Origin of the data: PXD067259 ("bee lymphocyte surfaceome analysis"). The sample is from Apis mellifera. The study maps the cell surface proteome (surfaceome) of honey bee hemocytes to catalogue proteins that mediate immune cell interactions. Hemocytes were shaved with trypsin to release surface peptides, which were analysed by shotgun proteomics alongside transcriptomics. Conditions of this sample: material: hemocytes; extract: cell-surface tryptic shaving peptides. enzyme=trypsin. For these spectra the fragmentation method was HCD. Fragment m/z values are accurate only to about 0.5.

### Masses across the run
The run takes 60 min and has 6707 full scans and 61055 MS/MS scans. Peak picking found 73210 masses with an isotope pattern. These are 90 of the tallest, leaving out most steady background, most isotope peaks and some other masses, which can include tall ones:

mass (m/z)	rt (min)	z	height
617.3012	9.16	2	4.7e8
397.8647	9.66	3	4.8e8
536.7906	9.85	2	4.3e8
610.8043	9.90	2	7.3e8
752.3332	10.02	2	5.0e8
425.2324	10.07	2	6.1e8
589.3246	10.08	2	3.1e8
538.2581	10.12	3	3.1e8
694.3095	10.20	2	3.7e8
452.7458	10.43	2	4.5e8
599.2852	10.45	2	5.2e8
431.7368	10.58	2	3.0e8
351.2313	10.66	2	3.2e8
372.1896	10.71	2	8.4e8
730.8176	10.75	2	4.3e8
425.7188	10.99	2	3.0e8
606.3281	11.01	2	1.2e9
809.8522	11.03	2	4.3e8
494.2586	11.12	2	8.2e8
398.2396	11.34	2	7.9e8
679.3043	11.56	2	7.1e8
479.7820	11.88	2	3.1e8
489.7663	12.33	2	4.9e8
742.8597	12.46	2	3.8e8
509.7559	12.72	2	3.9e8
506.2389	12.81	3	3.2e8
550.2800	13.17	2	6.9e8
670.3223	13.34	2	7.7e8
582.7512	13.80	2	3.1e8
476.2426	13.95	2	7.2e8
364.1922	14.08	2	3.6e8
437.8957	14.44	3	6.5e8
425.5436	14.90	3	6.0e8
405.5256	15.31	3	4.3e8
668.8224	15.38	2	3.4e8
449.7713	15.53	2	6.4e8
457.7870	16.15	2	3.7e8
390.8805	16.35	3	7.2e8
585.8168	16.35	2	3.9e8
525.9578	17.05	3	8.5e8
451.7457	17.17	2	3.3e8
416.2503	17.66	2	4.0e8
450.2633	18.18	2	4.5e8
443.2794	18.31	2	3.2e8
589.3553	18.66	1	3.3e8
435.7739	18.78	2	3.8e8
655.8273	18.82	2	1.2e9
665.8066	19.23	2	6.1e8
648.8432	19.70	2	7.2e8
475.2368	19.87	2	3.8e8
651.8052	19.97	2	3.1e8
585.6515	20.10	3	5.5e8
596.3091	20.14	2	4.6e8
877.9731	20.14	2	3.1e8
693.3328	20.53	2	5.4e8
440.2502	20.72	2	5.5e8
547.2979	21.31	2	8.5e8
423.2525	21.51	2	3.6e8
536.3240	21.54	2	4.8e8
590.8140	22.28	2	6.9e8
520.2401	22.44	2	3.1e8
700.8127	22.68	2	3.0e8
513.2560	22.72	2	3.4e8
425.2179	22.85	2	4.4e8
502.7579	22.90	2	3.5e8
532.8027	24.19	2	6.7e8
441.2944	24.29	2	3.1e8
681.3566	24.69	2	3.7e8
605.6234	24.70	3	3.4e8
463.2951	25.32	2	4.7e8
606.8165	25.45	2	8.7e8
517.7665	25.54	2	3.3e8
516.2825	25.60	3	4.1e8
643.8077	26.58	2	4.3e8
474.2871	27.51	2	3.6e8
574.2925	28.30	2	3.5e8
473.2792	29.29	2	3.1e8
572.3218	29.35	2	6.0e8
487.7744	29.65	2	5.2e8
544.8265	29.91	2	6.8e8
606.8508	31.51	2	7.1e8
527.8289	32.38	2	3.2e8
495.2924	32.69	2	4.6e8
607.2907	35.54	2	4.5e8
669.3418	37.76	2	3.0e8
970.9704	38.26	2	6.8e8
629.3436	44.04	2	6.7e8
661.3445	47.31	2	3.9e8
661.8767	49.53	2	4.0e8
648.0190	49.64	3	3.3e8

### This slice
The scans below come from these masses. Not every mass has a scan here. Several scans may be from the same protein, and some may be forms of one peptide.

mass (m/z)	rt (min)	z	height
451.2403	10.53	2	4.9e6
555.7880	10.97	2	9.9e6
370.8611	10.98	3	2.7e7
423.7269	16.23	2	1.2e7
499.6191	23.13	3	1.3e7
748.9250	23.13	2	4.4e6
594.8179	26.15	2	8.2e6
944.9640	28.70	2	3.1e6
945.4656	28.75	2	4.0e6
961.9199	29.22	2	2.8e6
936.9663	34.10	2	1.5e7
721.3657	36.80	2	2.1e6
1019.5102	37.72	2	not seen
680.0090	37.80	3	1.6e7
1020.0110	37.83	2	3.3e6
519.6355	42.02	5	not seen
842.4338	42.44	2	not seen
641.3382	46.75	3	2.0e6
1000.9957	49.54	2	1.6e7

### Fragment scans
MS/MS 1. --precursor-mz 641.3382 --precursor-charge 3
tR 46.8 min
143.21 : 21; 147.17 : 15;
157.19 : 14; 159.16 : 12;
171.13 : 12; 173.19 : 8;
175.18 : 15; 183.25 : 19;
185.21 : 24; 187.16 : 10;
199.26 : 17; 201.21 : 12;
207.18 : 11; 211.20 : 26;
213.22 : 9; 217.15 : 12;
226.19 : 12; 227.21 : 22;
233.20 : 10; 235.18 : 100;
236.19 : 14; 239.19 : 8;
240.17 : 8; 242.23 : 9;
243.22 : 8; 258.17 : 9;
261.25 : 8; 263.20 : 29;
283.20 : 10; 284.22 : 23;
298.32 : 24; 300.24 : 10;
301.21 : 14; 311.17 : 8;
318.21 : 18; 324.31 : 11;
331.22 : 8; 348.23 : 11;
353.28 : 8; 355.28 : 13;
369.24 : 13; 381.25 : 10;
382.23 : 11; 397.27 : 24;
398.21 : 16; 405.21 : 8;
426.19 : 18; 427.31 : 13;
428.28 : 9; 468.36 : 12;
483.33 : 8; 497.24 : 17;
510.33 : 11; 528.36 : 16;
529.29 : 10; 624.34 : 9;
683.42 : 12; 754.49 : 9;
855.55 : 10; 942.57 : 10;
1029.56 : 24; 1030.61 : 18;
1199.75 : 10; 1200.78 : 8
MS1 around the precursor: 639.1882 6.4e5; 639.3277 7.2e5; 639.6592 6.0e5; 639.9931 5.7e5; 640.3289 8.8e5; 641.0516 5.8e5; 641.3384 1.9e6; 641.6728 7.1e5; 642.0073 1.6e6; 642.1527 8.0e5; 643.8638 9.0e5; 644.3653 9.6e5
What each peak is:
ion	m/z
y1	147.17
a2	235.18
y2-H2O	242.23
b2	263.20
y3	331.22
b3	426.19
y4	468.36
b4	497.24
y6	683.42
y7	754.49
y8	855.55
y9	942.57
y10	1029.56
y10 13C	1030.61
y12	1199.75
y12 13C	1200.78
Putative peptide: DFYAILGISSTASQHAIK
Probability: 0.99

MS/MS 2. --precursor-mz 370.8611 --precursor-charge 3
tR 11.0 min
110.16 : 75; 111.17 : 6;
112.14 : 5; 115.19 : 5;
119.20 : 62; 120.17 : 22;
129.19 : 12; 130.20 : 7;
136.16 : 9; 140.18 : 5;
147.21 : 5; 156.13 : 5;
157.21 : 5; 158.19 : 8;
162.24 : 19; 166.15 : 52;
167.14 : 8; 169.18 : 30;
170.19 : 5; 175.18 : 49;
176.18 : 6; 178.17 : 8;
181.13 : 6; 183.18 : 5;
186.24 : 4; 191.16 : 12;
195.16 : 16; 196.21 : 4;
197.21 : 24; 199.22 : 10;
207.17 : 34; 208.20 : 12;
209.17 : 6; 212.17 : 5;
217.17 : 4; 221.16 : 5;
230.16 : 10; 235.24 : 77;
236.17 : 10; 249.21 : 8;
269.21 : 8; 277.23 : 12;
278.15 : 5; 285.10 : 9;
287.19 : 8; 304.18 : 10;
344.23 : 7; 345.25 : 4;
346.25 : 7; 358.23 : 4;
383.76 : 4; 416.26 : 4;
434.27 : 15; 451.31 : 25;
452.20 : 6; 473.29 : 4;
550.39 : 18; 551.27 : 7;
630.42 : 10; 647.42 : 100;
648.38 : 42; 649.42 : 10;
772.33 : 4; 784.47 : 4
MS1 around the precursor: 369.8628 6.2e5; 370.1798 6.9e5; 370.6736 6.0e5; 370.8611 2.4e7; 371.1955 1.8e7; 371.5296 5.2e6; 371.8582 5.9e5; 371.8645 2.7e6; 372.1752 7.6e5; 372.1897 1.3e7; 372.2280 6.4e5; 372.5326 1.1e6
What each peak is:
ion	m/z
H immonium	110.16
F immonium	120.17
y1-NH3	158.19
y1	175.18
b2-H2O	212.17
b2	230.16
y2-NH3	287.19
y2	304.18
y3-NH3	434.27
y3	451.31
y3 13C	452.20
y4	550.39
y4 13C	551.27
y5-NH3	630.42
y5	647.42
y5 13C	648.38
y6	784.47
Putative peptide: TQPHPVFER
Probability: 0.99

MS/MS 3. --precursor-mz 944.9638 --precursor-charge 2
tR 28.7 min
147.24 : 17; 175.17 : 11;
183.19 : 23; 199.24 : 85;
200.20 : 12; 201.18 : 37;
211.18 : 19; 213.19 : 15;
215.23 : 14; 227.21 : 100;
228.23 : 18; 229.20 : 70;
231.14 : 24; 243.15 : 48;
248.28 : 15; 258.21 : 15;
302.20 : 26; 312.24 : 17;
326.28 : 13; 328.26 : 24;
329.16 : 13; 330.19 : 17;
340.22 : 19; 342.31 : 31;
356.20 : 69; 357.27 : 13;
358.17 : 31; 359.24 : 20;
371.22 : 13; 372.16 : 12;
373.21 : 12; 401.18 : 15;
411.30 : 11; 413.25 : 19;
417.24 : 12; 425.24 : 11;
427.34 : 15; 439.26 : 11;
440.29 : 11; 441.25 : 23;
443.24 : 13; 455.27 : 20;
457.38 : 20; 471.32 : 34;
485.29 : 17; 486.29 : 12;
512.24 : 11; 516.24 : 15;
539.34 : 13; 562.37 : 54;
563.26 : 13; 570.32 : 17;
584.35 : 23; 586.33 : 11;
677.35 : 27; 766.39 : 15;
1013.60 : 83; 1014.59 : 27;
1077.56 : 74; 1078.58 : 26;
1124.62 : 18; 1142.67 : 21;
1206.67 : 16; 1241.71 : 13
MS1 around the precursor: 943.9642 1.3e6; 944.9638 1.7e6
What each peak is:
ion	m/z
y1	147.24
a2	199.24
b2	227.21
y2-NH3	231.14
y2	248.28
a3	328.26
b3	356.20
b3 13C	357.27
a4	427.34
b4	455.27
y10^2	539.34
y5	562.37
y5 13C	563.26
b5	584.35
y6	677.35
y10	1077.56
y10 13C	1078.58
y11	1206.67
Putative peptide: ILEVEVEPGM(+15.99)VDGQETK
Probability: 0.98

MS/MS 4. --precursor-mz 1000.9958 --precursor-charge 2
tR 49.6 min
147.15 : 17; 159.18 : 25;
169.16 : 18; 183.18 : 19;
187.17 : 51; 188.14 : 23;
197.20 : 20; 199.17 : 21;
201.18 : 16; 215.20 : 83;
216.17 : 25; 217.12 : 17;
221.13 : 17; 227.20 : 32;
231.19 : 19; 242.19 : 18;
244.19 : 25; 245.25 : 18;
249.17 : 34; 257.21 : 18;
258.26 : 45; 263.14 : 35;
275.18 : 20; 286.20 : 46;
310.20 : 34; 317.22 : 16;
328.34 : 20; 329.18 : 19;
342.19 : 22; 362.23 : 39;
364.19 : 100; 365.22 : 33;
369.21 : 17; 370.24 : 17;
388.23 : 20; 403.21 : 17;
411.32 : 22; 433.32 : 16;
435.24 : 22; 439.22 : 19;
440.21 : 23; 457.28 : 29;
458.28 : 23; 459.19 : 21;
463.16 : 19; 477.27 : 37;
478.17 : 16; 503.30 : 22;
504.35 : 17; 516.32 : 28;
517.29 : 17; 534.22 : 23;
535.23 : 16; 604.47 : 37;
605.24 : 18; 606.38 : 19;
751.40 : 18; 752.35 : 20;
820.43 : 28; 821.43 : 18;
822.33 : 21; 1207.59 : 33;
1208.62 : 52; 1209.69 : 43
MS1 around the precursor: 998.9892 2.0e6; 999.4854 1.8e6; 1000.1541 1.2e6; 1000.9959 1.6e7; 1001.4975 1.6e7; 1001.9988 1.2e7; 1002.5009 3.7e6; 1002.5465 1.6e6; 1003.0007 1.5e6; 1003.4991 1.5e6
What each peak is:
ion	m/z
y1	147.15
a2	187.17
b2-H2O	197.20
b2	215.20
y2-H2O	257.21
y2	275.18
b3	362.23
y3	388.23
b4	477.27
y4	503.30
y5 or y10^2	604.47
y6	751.40
y14^2	820.43
y10	1207.59
Putative peptide: ITFDVAFPETEFTDIQK
Probability: 0.99

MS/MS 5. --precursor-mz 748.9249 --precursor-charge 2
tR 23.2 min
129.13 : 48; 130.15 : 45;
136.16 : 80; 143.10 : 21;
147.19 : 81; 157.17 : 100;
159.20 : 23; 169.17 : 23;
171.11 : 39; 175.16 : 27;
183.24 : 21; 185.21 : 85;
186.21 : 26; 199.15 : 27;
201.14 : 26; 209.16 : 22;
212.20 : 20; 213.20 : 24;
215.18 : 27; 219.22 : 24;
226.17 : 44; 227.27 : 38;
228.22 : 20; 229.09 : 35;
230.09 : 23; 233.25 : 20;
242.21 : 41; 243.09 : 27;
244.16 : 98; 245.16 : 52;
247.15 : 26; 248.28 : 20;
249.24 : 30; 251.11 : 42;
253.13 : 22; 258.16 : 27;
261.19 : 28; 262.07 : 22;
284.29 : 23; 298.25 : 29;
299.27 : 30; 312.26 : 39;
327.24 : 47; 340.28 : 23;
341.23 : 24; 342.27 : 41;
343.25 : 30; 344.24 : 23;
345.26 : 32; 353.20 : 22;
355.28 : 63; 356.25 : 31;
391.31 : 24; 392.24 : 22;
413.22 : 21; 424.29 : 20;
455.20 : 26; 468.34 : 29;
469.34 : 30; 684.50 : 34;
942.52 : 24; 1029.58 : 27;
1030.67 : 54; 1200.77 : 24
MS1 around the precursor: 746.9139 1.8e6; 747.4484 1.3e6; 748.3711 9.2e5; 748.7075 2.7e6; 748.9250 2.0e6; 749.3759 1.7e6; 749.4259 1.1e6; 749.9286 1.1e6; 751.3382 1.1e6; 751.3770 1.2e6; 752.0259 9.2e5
What each peak is:
ion	m/z
y1-H2O	129.13
y1	147.19
a2	157.17
b2	185.21
y2-H2O	242.21
b3	298.25
b4	355.28
y4 or b5	468.34
y9	942.52
y10 or b11	1029.58
Putative peptide: AILGISSTASQHAIK
Probability: 0.99

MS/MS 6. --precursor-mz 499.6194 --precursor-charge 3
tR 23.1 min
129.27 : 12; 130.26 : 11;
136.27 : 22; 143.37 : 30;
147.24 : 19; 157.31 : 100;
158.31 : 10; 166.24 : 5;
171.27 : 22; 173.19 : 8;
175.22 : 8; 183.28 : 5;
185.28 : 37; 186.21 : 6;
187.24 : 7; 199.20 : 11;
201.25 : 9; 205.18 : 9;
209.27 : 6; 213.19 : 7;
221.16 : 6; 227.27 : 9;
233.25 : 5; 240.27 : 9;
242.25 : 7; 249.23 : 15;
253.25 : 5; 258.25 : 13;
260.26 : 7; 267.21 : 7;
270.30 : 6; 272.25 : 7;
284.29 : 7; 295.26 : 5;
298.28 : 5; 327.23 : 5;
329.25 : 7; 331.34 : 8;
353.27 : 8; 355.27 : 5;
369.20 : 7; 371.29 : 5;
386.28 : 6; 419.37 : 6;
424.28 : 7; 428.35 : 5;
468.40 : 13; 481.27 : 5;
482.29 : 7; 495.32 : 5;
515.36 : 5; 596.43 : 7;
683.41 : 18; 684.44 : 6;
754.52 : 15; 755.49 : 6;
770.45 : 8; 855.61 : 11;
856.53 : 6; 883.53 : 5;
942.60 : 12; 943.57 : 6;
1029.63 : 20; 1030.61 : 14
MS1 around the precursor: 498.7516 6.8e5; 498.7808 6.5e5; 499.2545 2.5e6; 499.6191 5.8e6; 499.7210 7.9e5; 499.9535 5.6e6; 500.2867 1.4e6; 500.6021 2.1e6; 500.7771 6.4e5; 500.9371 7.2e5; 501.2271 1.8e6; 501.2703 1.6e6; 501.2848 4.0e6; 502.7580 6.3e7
The same neutral mass as scan 5, at another charge and at about the same time. Shared peaks include that scan's b2, b3, b4, y1 and y9.
What each peak is:
ion	m/z
y1-H2O	129.27
y1	147.24
a2	157.31
y3^2	166.24
b2	185.28
y2-H2O	242.25
y2	260.26
a3	270.30
b3	298.28
y3	331.34
b4	355.27
y8-H2O^2	419.37
y8^2	428.35
y4 or b5	468.40
y5	596.43
y6	683.41
y6 13C	684.44
y7	754.52
y7 13C	755.49
y8	855.61
y8 13C	856.53
b10-H2O	883.53
y9	942.60
y9 13C	943.57
y10 or b11	1029.63
Putative peptide: AILGISSTASQHAIK
Probability: 0.99

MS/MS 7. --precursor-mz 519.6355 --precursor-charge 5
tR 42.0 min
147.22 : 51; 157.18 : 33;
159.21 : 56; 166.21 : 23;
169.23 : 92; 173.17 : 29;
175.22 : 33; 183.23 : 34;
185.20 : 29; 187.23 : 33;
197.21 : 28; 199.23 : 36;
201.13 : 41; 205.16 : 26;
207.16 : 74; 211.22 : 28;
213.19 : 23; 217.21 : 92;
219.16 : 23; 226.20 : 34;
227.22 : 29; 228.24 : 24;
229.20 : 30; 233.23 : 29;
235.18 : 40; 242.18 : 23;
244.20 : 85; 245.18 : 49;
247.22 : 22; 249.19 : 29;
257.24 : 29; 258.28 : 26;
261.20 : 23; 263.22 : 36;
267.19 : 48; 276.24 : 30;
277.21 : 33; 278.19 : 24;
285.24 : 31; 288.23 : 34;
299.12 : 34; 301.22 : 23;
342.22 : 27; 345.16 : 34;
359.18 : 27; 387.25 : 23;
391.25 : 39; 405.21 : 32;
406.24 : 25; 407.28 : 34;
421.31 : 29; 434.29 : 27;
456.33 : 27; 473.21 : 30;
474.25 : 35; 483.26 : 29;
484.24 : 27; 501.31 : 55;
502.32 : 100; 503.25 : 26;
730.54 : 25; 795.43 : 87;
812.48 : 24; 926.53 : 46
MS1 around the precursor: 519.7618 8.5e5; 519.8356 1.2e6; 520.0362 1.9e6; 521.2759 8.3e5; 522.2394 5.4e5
What each peak is:
ion	m/z
y1	147.22
b2	159.21
y3^2	173.17
y2-H2O	226.20
y2	244.20
y3	345.16
y7^2	434.29
y4-H2O	456.33
y4	474.25
y6	730.54
Putative peptide: ASFFGDFGFHFGGESHHQQETPK
Probability: 0.90

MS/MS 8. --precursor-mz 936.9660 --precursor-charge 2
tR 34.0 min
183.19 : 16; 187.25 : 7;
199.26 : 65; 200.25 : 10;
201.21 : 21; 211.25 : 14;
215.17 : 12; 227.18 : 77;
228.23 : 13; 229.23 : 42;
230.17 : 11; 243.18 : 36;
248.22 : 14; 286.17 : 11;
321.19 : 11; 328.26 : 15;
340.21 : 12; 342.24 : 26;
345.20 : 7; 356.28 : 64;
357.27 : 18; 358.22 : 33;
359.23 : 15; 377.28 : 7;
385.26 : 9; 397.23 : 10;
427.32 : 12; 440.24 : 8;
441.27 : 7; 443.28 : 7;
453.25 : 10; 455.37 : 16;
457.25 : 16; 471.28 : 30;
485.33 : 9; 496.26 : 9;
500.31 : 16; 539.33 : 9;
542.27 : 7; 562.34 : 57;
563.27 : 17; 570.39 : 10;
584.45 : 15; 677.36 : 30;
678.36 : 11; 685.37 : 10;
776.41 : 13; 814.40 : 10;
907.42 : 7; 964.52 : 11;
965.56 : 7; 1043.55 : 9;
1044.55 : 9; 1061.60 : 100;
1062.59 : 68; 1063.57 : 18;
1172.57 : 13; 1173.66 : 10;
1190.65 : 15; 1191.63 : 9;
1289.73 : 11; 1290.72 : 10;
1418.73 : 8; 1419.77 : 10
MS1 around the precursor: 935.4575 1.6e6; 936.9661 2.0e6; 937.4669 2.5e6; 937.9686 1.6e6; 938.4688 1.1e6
Relative to scan 3, this peptide measures about 16.00 Da lighter. Shared peaks include scan 3's b2, b3, b4, b5, y2, y5 and y6. Moved by the same mass: that scan's y10 to 1061.60, y11 to 1190.65.
What each peak is:
ion	m/z
a2	199.26
b2	227.18
y2	248.22
a3	328.26
b3	356.28
b3 13C	357.27
y3	377.28
a4	427.32
b4	455.37
y5	562.34
y5 13C	563.27
b5	584.45
y6	677.36
y6 13C	678.36
y7	776.41
y8	907.42
y9	964.52
y9 13C	965.56
y10-H2O	1043.55
y10-NH3	1044.55
y10	1061.60
y10 13C	1062.59
y11-H2O	1172.57
y11-H2O 13C	1173.66
y11	1190.65
y11 13C	1191.63
y12	1289.73
y12 13C	1290.72
y13	1418.73
Putative peptide: ILEVEVEPGMVDGQETK
Probability: 0.99

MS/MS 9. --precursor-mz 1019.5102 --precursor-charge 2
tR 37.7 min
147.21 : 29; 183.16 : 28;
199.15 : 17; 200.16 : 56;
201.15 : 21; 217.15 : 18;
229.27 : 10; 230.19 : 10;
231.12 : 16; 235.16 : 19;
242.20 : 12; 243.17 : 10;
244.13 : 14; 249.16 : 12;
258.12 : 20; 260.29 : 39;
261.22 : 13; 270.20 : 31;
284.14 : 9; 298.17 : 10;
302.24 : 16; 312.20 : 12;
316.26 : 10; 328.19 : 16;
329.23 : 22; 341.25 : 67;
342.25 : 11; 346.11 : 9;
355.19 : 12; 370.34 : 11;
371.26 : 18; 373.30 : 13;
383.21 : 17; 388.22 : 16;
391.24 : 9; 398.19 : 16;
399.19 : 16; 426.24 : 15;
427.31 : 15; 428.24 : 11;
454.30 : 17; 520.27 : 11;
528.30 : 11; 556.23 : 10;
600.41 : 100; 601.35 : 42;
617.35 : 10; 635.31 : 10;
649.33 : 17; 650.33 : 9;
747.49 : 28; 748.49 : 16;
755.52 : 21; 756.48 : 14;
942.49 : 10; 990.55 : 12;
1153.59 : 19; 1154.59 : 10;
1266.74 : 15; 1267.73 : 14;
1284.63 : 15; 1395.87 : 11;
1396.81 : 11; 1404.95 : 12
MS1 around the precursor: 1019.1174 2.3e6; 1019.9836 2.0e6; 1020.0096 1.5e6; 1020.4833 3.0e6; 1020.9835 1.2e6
What each peak is:
ion	m/z
y1	147.21
b2-H2O	231.12
y2-H2O	242.20
b2	249.16
y2	260.29
b3-H2O	302.24
y3	373.30
b6-H2O	617.35
b6	635.31
y7	755.52
Putative peptide: FTAEGEPHLDGEPGDLILK
Probability: 0.98

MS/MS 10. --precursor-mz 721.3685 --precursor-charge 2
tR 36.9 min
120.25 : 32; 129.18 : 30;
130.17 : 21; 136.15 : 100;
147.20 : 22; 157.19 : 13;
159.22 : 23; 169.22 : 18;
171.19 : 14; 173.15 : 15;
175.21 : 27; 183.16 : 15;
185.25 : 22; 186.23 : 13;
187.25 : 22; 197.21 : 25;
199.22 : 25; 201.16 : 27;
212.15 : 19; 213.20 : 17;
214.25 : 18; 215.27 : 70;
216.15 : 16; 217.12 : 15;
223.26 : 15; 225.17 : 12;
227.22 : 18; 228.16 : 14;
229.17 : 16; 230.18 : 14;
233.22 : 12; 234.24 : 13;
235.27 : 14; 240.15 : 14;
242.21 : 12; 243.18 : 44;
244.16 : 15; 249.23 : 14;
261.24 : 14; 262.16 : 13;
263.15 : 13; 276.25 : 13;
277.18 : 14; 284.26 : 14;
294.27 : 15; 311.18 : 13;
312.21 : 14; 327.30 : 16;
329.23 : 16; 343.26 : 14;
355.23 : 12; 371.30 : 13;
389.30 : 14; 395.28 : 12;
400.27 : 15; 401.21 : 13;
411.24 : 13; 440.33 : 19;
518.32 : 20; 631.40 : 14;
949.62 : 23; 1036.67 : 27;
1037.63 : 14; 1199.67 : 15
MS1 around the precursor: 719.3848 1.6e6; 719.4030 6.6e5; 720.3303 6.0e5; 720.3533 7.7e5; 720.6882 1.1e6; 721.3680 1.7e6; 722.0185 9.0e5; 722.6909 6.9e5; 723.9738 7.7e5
What each peak is:
ion	m/z
F immonium	120.25
Y immonium	136.15
y1-H2O	157.19
y1	175.21
a2	215.27
b2-H2O	225.17
b2	243.18
y2	276.25
y3-H2O	371.30
y3	389.30
y4	518.32
y5	631.40
y8	949.62
y9	1036.67
y9 13C	1037.63
y10	1199.67
Putative peptide: ELYSGNFIEITR
Probability: 0.99

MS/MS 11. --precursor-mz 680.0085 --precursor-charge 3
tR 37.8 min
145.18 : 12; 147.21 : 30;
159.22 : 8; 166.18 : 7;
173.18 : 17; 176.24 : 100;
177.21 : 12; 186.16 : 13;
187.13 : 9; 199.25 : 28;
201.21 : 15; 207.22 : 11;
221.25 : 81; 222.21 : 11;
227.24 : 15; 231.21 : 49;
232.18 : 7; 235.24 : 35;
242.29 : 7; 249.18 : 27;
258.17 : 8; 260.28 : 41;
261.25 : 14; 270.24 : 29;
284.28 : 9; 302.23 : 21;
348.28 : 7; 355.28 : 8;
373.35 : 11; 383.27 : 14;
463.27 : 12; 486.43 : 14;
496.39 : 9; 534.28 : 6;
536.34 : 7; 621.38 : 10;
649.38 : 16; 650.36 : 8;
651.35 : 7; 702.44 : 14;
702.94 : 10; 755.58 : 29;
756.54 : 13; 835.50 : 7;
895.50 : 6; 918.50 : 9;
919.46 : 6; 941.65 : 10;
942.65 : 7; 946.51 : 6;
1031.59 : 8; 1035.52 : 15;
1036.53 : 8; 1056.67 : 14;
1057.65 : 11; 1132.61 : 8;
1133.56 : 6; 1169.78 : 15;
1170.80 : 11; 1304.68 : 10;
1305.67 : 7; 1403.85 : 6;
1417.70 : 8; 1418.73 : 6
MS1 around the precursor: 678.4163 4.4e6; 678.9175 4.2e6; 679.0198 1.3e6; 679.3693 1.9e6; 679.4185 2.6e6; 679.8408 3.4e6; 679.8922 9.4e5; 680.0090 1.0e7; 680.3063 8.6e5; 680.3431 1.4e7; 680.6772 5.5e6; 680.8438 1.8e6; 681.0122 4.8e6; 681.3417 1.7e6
Same neutral mass as scan 9, in a different charge state and at about the same time. Recurring here: scan 9's b2, y1, y2, y3 and y7.
What each peak is:
ion	m/z
y1	147.21
a2	221.25
b2-H2O	231.21
y2-H2O	242.29
b2	249.18
y2	260.28
b3-H2O	302.23
y3-H2O	355.28
y3	373.35
y4	486.43
y13^2	702.44
y7	755.58
y7 13C	756.54
y17^2	895.50
y9	941.65
y9 13C	942.65
y10	1056.67
y10 13C	1057.65
y11	1169.78
y11 13C	1170.80
y13	1403.85
Putative peptide: FTAEGEPHLDGEPGDLILK
Probability: 0.99

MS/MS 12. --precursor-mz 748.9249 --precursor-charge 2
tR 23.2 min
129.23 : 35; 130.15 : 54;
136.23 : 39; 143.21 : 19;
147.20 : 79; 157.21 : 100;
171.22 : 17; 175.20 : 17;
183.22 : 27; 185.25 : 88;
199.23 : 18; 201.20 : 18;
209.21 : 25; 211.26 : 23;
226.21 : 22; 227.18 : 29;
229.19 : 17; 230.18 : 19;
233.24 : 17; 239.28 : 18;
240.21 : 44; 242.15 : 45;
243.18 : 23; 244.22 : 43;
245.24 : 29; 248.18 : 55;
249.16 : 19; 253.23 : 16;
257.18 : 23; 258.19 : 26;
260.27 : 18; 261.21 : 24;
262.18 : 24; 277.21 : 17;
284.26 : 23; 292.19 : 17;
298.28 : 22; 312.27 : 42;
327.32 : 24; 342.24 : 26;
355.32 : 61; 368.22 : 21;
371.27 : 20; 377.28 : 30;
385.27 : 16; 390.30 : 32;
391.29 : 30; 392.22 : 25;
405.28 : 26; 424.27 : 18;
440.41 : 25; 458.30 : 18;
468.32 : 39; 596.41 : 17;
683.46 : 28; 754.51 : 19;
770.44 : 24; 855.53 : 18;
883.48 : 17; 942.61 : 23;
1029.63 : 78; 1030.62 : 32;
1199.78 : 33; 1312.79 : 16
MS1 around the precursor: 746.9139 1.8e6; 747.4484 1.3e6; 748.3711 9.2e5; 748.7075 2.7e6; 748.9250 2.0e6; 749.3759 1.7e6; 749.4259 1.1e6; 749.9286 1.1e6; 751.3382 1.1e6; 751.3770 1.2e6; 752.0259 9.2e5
The same precursor as scan 5 and at about the same time. The peaks in common include that scan's b2, b3, b4, y1 and y9.
What each peak is:
ion	m/z
y1-H2O	129.23
y1-NH3	130.15
y1	147.20
a2	157.21
b2	185.25
y2	260.27
b3	298.28
a4	327.32
b4	355.32
a5	440.41
y4 or b5	468.32
y5	596.41
y6	683.46
y7	754.51
y8	855.53
b10-H2O	883.48
y9	942.61
y10	1029.63
y10 13C	1030.62
y12	1199.78
y13	1312.79
Putative peptide: AILGISSTASQHAIK
Probability: 0.99

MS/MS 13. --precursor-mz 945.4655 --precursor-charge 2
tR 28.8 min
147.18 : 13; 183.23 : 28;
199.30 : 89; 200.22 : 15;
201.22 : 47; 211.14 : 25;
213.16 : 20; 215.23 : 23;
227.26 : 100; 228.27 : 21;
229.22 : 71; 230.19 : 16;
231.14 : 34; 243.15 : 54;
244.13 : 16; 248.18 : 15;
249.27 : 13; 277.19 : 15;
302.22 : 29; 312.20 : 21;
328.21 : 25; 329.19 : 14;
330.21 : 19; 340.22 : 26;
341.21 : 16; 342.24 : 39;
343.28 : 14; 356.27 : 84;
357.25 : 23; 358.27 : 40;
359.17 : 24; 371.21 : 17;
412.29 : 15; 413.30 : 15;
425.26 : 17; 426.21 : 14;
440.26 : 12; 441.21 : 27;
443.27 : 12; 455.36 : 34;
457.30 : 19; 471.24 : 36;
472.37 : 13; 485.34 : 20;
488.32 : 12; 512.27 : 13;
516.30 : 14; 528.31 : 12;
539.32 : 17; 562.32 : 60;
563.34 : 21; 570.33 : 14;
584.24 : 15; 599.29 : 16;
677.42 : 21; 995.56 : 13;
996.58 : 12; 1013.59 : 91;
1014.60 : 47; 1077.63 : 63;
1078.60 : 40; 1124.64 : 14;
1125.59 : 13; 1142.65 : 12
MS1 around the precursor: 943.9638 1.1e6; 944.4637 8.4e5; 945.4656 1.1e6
What each peak is:
ion	m/z
y1	147.18
a2	199.30
b2	227.26
y2-NH3	231.14
y2	248.18
a3	328.21
b3	356.27
b3 13C	357.25
b4	455.36
y4-NH3	488.32
y10^2	539.32
y5	562.32
y5 13C	563.34
b5	584.24
y6	677.42
y10	1077.63
y10 13C	1078.60
Putative peptide: ILEVEVEPGM(+15.99)VDGQETK as its M+1 isotope
Probability: 0.98

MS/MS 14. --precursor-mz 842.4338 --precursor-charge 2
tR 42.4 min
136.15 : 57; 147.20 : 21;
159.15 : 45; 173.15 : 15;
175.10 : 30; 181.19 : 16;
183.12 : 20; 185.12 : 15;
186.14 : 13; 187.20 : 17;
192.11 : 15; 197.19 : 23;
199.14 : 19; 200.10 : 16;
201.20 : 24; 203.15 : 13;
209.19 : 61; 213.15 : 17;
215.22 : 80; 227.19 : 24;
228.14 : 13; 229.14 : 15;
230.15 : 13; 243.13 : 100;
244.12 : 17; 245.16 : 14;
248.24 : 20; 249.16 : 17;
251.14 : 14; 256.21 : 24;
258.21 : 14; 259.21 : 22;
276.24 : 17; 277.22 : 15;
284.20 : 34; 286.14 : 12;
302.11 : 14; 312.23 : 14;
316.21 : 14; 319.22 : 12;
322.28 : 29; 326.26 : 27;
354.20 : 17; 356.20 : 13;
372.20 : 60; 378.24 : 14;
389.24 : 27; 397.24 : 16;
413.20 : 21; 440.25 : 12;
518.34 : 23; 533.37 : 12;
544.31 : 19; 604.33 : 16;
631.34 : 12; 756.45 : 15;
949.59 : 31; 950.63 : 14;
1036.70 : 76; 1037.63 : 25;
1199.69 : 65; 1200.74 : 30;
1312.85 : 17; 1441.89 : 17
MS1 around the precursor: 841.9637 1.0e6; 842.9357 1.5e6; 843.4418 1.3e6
Compared with scan 10, the neutral mass is about 242.13 Da heavier. The peaks in common include that scan's y1, y2, y3, y4, y5, y8, y9 and y10.
What each peak is:
ion	m/z
Y immonium	136.15
y1	175.10
a2	215.22
b2	243.13
y2-H2O	258.21
y2-NH3	259.21
y2	276.24
b3-H2O	354.20
b3	372.20
y3	389.24
y4	518.34
y5	631.34
y8	949.59
y8 13C	950.63
y9	1036.70
y9 13C	1037.63
y10	1199.69
y10 13C	1200.74
y11	1312.85
y12	1441.89
Putative peptide: LEELYSGNFIEITR
Probability: 0.99

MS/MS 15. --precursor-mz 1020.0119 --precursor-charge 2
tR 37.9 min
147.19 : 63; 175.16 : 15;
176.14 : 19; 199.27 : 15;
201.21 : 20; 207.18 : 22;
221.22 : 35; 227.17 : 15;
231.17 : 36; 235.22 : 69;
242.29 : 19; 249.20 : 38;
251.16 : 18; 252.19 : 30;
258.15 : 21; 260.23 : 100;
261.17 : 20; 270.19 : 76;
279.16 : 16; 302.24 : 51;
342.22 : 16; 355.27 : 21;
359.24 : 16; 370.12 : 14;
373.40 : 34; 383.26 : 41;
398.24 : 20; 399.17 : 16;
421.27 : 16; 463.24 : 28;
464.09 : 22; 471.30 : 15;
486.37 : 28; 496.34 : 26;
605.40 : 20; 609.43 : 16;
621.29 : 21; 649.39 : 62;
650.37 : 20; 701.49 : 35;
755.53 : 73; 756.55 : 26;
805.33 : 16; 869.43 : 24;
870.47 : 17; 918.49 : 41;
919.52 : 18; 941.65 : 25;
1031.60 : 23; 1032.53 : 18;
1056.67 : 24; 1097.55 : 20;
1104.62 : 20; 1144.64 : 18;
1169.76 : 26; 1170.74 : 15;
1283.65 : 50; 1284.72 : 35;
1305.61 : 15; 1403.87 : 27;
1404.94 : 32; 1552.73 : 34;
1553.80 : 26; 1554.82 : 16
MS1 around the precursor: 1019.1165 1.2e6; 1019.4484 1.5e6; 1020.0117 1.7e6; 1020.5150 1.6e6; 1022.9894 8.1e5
What each peak is:
ion	m/z
y1	147.19
a2	221.22
b2-H2O	231.17
y2-H2O	242.29
b2	249.20
y2	260.23
b3-H2O	302.24
y3-H2O	355.27
y3	373.40
a4	421.27
y9^2	471.30
y4	486.37
y7	755.53
y7 13C	756.55
b8	869.43
b8 13C	870.47
y9	941.65
y10	1056.67
b10	1097.55
y11	1169.76
y11 13C	1170.74
b12	1283.65
b12 13C	1284.72
y13	1403.87
b15	1552.73
b15 13C	1553.80
Putative peptide: FTAEGEPHLDGEPGDLILK as its M+1 isotope
Probability: 0.99

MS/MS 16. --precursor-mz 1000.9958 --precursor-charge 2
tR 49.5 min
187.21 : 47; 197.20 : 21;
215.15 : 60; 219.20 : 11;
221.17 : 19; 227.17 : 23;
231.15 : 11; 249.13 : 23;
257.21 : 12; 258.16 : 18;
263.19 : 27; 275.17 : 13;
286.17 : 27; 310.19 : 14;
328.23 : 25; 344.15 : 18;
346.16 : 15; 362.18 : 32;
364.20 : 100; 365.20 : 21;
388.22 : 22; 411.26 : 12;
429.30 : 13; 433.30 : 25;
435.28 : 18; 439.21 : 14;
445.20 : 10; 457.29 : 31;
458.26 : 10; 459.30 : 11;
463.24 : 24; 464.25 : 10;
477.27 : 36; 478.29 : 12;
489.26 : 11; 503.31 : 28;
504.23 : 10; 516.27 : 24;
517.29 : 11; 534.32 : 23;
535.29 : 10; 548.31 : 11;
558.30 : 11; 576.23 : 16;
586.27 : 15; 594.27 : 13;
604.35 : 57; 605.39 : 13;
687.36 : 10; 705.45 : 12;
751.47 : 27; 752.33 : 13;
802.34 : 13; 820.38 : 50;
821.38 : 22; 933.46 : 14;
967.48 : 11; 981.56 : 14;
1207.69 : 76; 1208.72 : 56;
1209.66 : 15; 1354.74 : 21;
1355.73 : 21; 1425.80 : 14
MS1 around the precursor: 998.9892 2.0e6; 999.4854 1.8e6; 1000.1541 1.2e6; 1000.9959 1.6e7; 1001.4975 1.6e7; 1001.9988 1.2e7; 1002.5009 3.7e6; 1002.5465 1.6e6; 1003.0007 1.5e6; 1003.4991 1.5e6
Same precursor as scan 4 and at about the same time. Shared peaks include scan 4's b3, b4, y2, y3, y4, y6, y10 and y14^2.
What each peak is:
ion	m/z
a2	187.21
b2-H2O	197.20
b2	215.15
y2-H2O	257.21
y2-NH3	258.16
y2	275.17
b3-H2O	344.15
b3	362.18
y3	388.22
b4-H2O	459.30
b4	477.27
b4 13C	478.29
y4	503.31
y4 13C	504.23
a5	548.31
b5-H2O	558.30
b5	576.23
y5	604.35
y5 13C	605.39
y6	751.47
y6 13C	752.33
y14^2	820.38
y8	981.56
y10	1207.69
y10 13C	1208.72
y11	1354.74
y11 13C	1355.73
y12	1425.80
Putative peptide: ITFDVAFPETEFTDIQK
Probability: 0.99

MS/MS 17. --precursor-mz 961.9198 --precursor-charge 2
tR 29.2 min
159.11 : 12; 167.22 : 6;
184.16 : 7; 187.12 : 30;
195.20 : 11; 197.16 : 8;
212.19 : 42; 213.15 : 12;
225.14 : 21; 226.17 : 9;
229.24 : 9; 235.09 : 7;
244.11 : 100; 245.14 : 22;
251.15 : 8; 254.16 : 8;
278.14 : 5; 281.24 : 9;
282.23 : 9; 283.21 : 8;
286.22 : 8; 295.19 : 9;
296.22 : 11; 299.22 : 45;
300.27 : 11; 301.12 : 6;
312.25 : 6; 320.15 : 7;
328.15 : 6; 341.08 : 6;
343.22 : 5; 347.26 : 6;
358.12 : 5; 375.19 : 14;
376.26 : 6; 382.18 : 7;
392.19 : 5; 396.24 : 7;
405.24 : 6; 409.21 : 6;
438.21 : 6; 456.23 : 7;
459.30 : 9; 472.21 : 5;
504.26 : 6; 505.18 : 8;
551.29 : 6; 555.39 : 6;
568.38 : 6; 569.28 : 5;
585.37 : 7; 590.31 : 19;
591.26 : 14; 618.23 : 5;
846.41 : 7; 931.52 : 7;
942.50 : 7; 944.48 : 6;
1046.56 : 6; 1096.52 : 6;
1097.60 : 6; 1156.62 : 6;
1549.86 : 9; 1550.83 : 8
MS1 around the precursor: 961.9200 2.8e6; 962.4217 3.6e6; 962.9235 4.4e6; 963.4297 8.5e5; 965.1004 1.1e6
What each peak is:
ion	m/z
a2	159.11
b2	187.12
b3	244.11
y2-NH3	278.14
y2	295.19
a4	347.26
b4-NH3	358.12
b4	375.19
y3	396.24
b5	472.21
b6-H2O	568.38
y5	590.31
y8	931.52
y10-H2O	1156.62
Putative peptide: GEGMPNYENNNLHGTLY
Probability: 0.99

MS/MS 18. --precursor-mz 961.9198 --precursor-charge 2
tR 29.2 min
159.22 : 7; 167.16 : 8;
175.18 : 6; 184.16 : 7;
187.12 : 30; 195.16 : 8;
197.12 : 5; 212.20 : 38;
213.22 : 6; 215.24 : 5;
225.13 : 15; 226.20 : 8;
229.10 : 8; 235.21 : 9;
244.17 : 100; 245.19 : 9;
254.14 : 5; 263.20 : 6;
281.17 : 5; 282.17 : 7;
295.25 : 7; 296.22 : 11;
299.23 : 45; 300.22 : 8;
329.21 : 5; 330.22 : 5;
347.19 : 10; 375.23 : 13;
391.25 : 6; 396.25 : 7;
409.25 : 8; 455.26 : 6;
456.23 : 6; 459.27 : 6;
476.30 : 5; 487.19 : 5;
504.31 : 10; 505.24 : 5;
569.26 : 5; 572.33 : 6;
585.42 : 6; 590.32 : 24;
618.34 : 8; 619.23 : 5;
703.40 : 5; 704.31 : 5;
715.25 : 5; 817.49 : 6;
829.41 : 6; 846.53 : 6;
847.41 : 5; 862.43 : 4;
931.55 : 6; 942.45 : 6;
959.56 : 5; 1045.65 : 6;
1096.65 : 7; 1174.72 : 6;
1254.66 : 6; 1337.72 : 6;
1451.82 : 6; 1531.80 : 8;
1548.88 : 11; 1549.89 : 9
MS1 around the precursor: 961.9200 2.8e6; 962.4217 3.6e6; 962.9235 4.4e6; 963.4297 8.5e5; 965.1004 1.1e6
Same precursor as scan 17 and at about the same time. Recurring here: that scan's b2, b3, b4, y2, y3, y5 and y8.
What each peak is:
ion	m/z
a2	159.22
b2	187.12
b3	244.17
y2	295.25
a4	347.19
b4	375.23
y3	396.25
b5-NH3	455.26
b6-NH3	569.26
y5-H2O	572.33
y5	590.32
y6	703.40
y7	817.49
y8	931.55
y9	1045.65
y10	1174.72
y11	1337.72
y12	1451.82
y13-NH3	1531.80
y13	1548.88
y13 13C	1549.89
Putative peptide: GEGMPNYENNNLHGTLY
Probability: 0.99

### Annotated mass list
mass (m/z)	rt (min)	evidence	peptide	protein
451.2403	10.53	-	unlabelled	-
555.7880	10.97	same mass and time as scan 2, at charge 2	TQPHPVFER	DnaJ homolog shv (A0A7M7GXL7)
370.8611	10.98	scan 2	TQPHPVFER	DnaJ homolog shv (A0A7M7GXL7)
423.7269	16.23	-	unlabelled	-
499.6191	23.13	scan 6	AILGISSTASQHAIK	DnaJ homolog shv (A0A7M7GXL7)
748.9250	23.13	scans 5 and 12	AILGISSTASQHAIK	DnaJ homolog shv (A0A7M7GXL7)
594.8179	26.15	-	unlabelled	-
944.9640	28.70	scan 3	ILEVEVEPGM(+15.99)VDGQETK	DnaJ homolog shv (A0A7M7GXL7)
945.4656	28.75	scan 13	ILEVEVEPGM(+15.99)VDGQETK as its M+1 isotope	DnaJ homolog shv (A0A7M7GXL7)
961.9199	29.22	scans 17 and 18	GEGMPNYENNNLHGTLY	DnaJ homolog shv (A0A7M7GXL7)
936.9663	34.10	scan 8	ILEVEVEPGMVDGQETK	DnaJ homolog shv (A0A7M7GXL7)
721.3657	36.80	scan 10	ELYSGNFIEITR	DnaJ homolog shv (A0A7M7GXL7)
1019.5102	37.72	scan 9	FTAEGEPHLDGEPGDLILK	DnaJ homolog shv (A0A7M7GXL7)
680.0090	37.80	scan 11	FTAEGEPHLDGEPGDLILK	DnaJ homolog shv (A0A7M7GXL7)
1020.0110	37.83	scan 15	FTAEGEPHLDGEPGDLILK as its M+1 isotope	DnaJ homolog shv (A0A7M7GXL7)
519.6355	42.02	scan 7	ASFFGDFGFHFGGESHHQQETPK	DnaJ homolog shv (A0A7M7GXL7)
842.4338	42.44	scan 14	LEELYSGNFIEITR	DnaJ homolog shv (A0A7M7GXL7)
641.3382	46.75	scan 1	DFYAILGISSTASQHAIK	DnaJ homolog shv (A0A7M7GXL7)
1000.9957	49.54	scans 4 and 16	ITFDVAFPETEFTDIQK	DnaJ homolog shv (A0A7M7GXL7)

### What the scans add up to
- Scans 1, 2, 3, 4, 5, 6, 7, 8, 9, 10, 11, 12, 13, 14, 15, 16, 17 and 18: 10 peptides of DnaJ homolog shv (LOC552223, A0A7M7GXL7). These scans cover residues 34-51, 116-138, 150-163, 215-250, 253-261 and 311-344 of its 366 residues.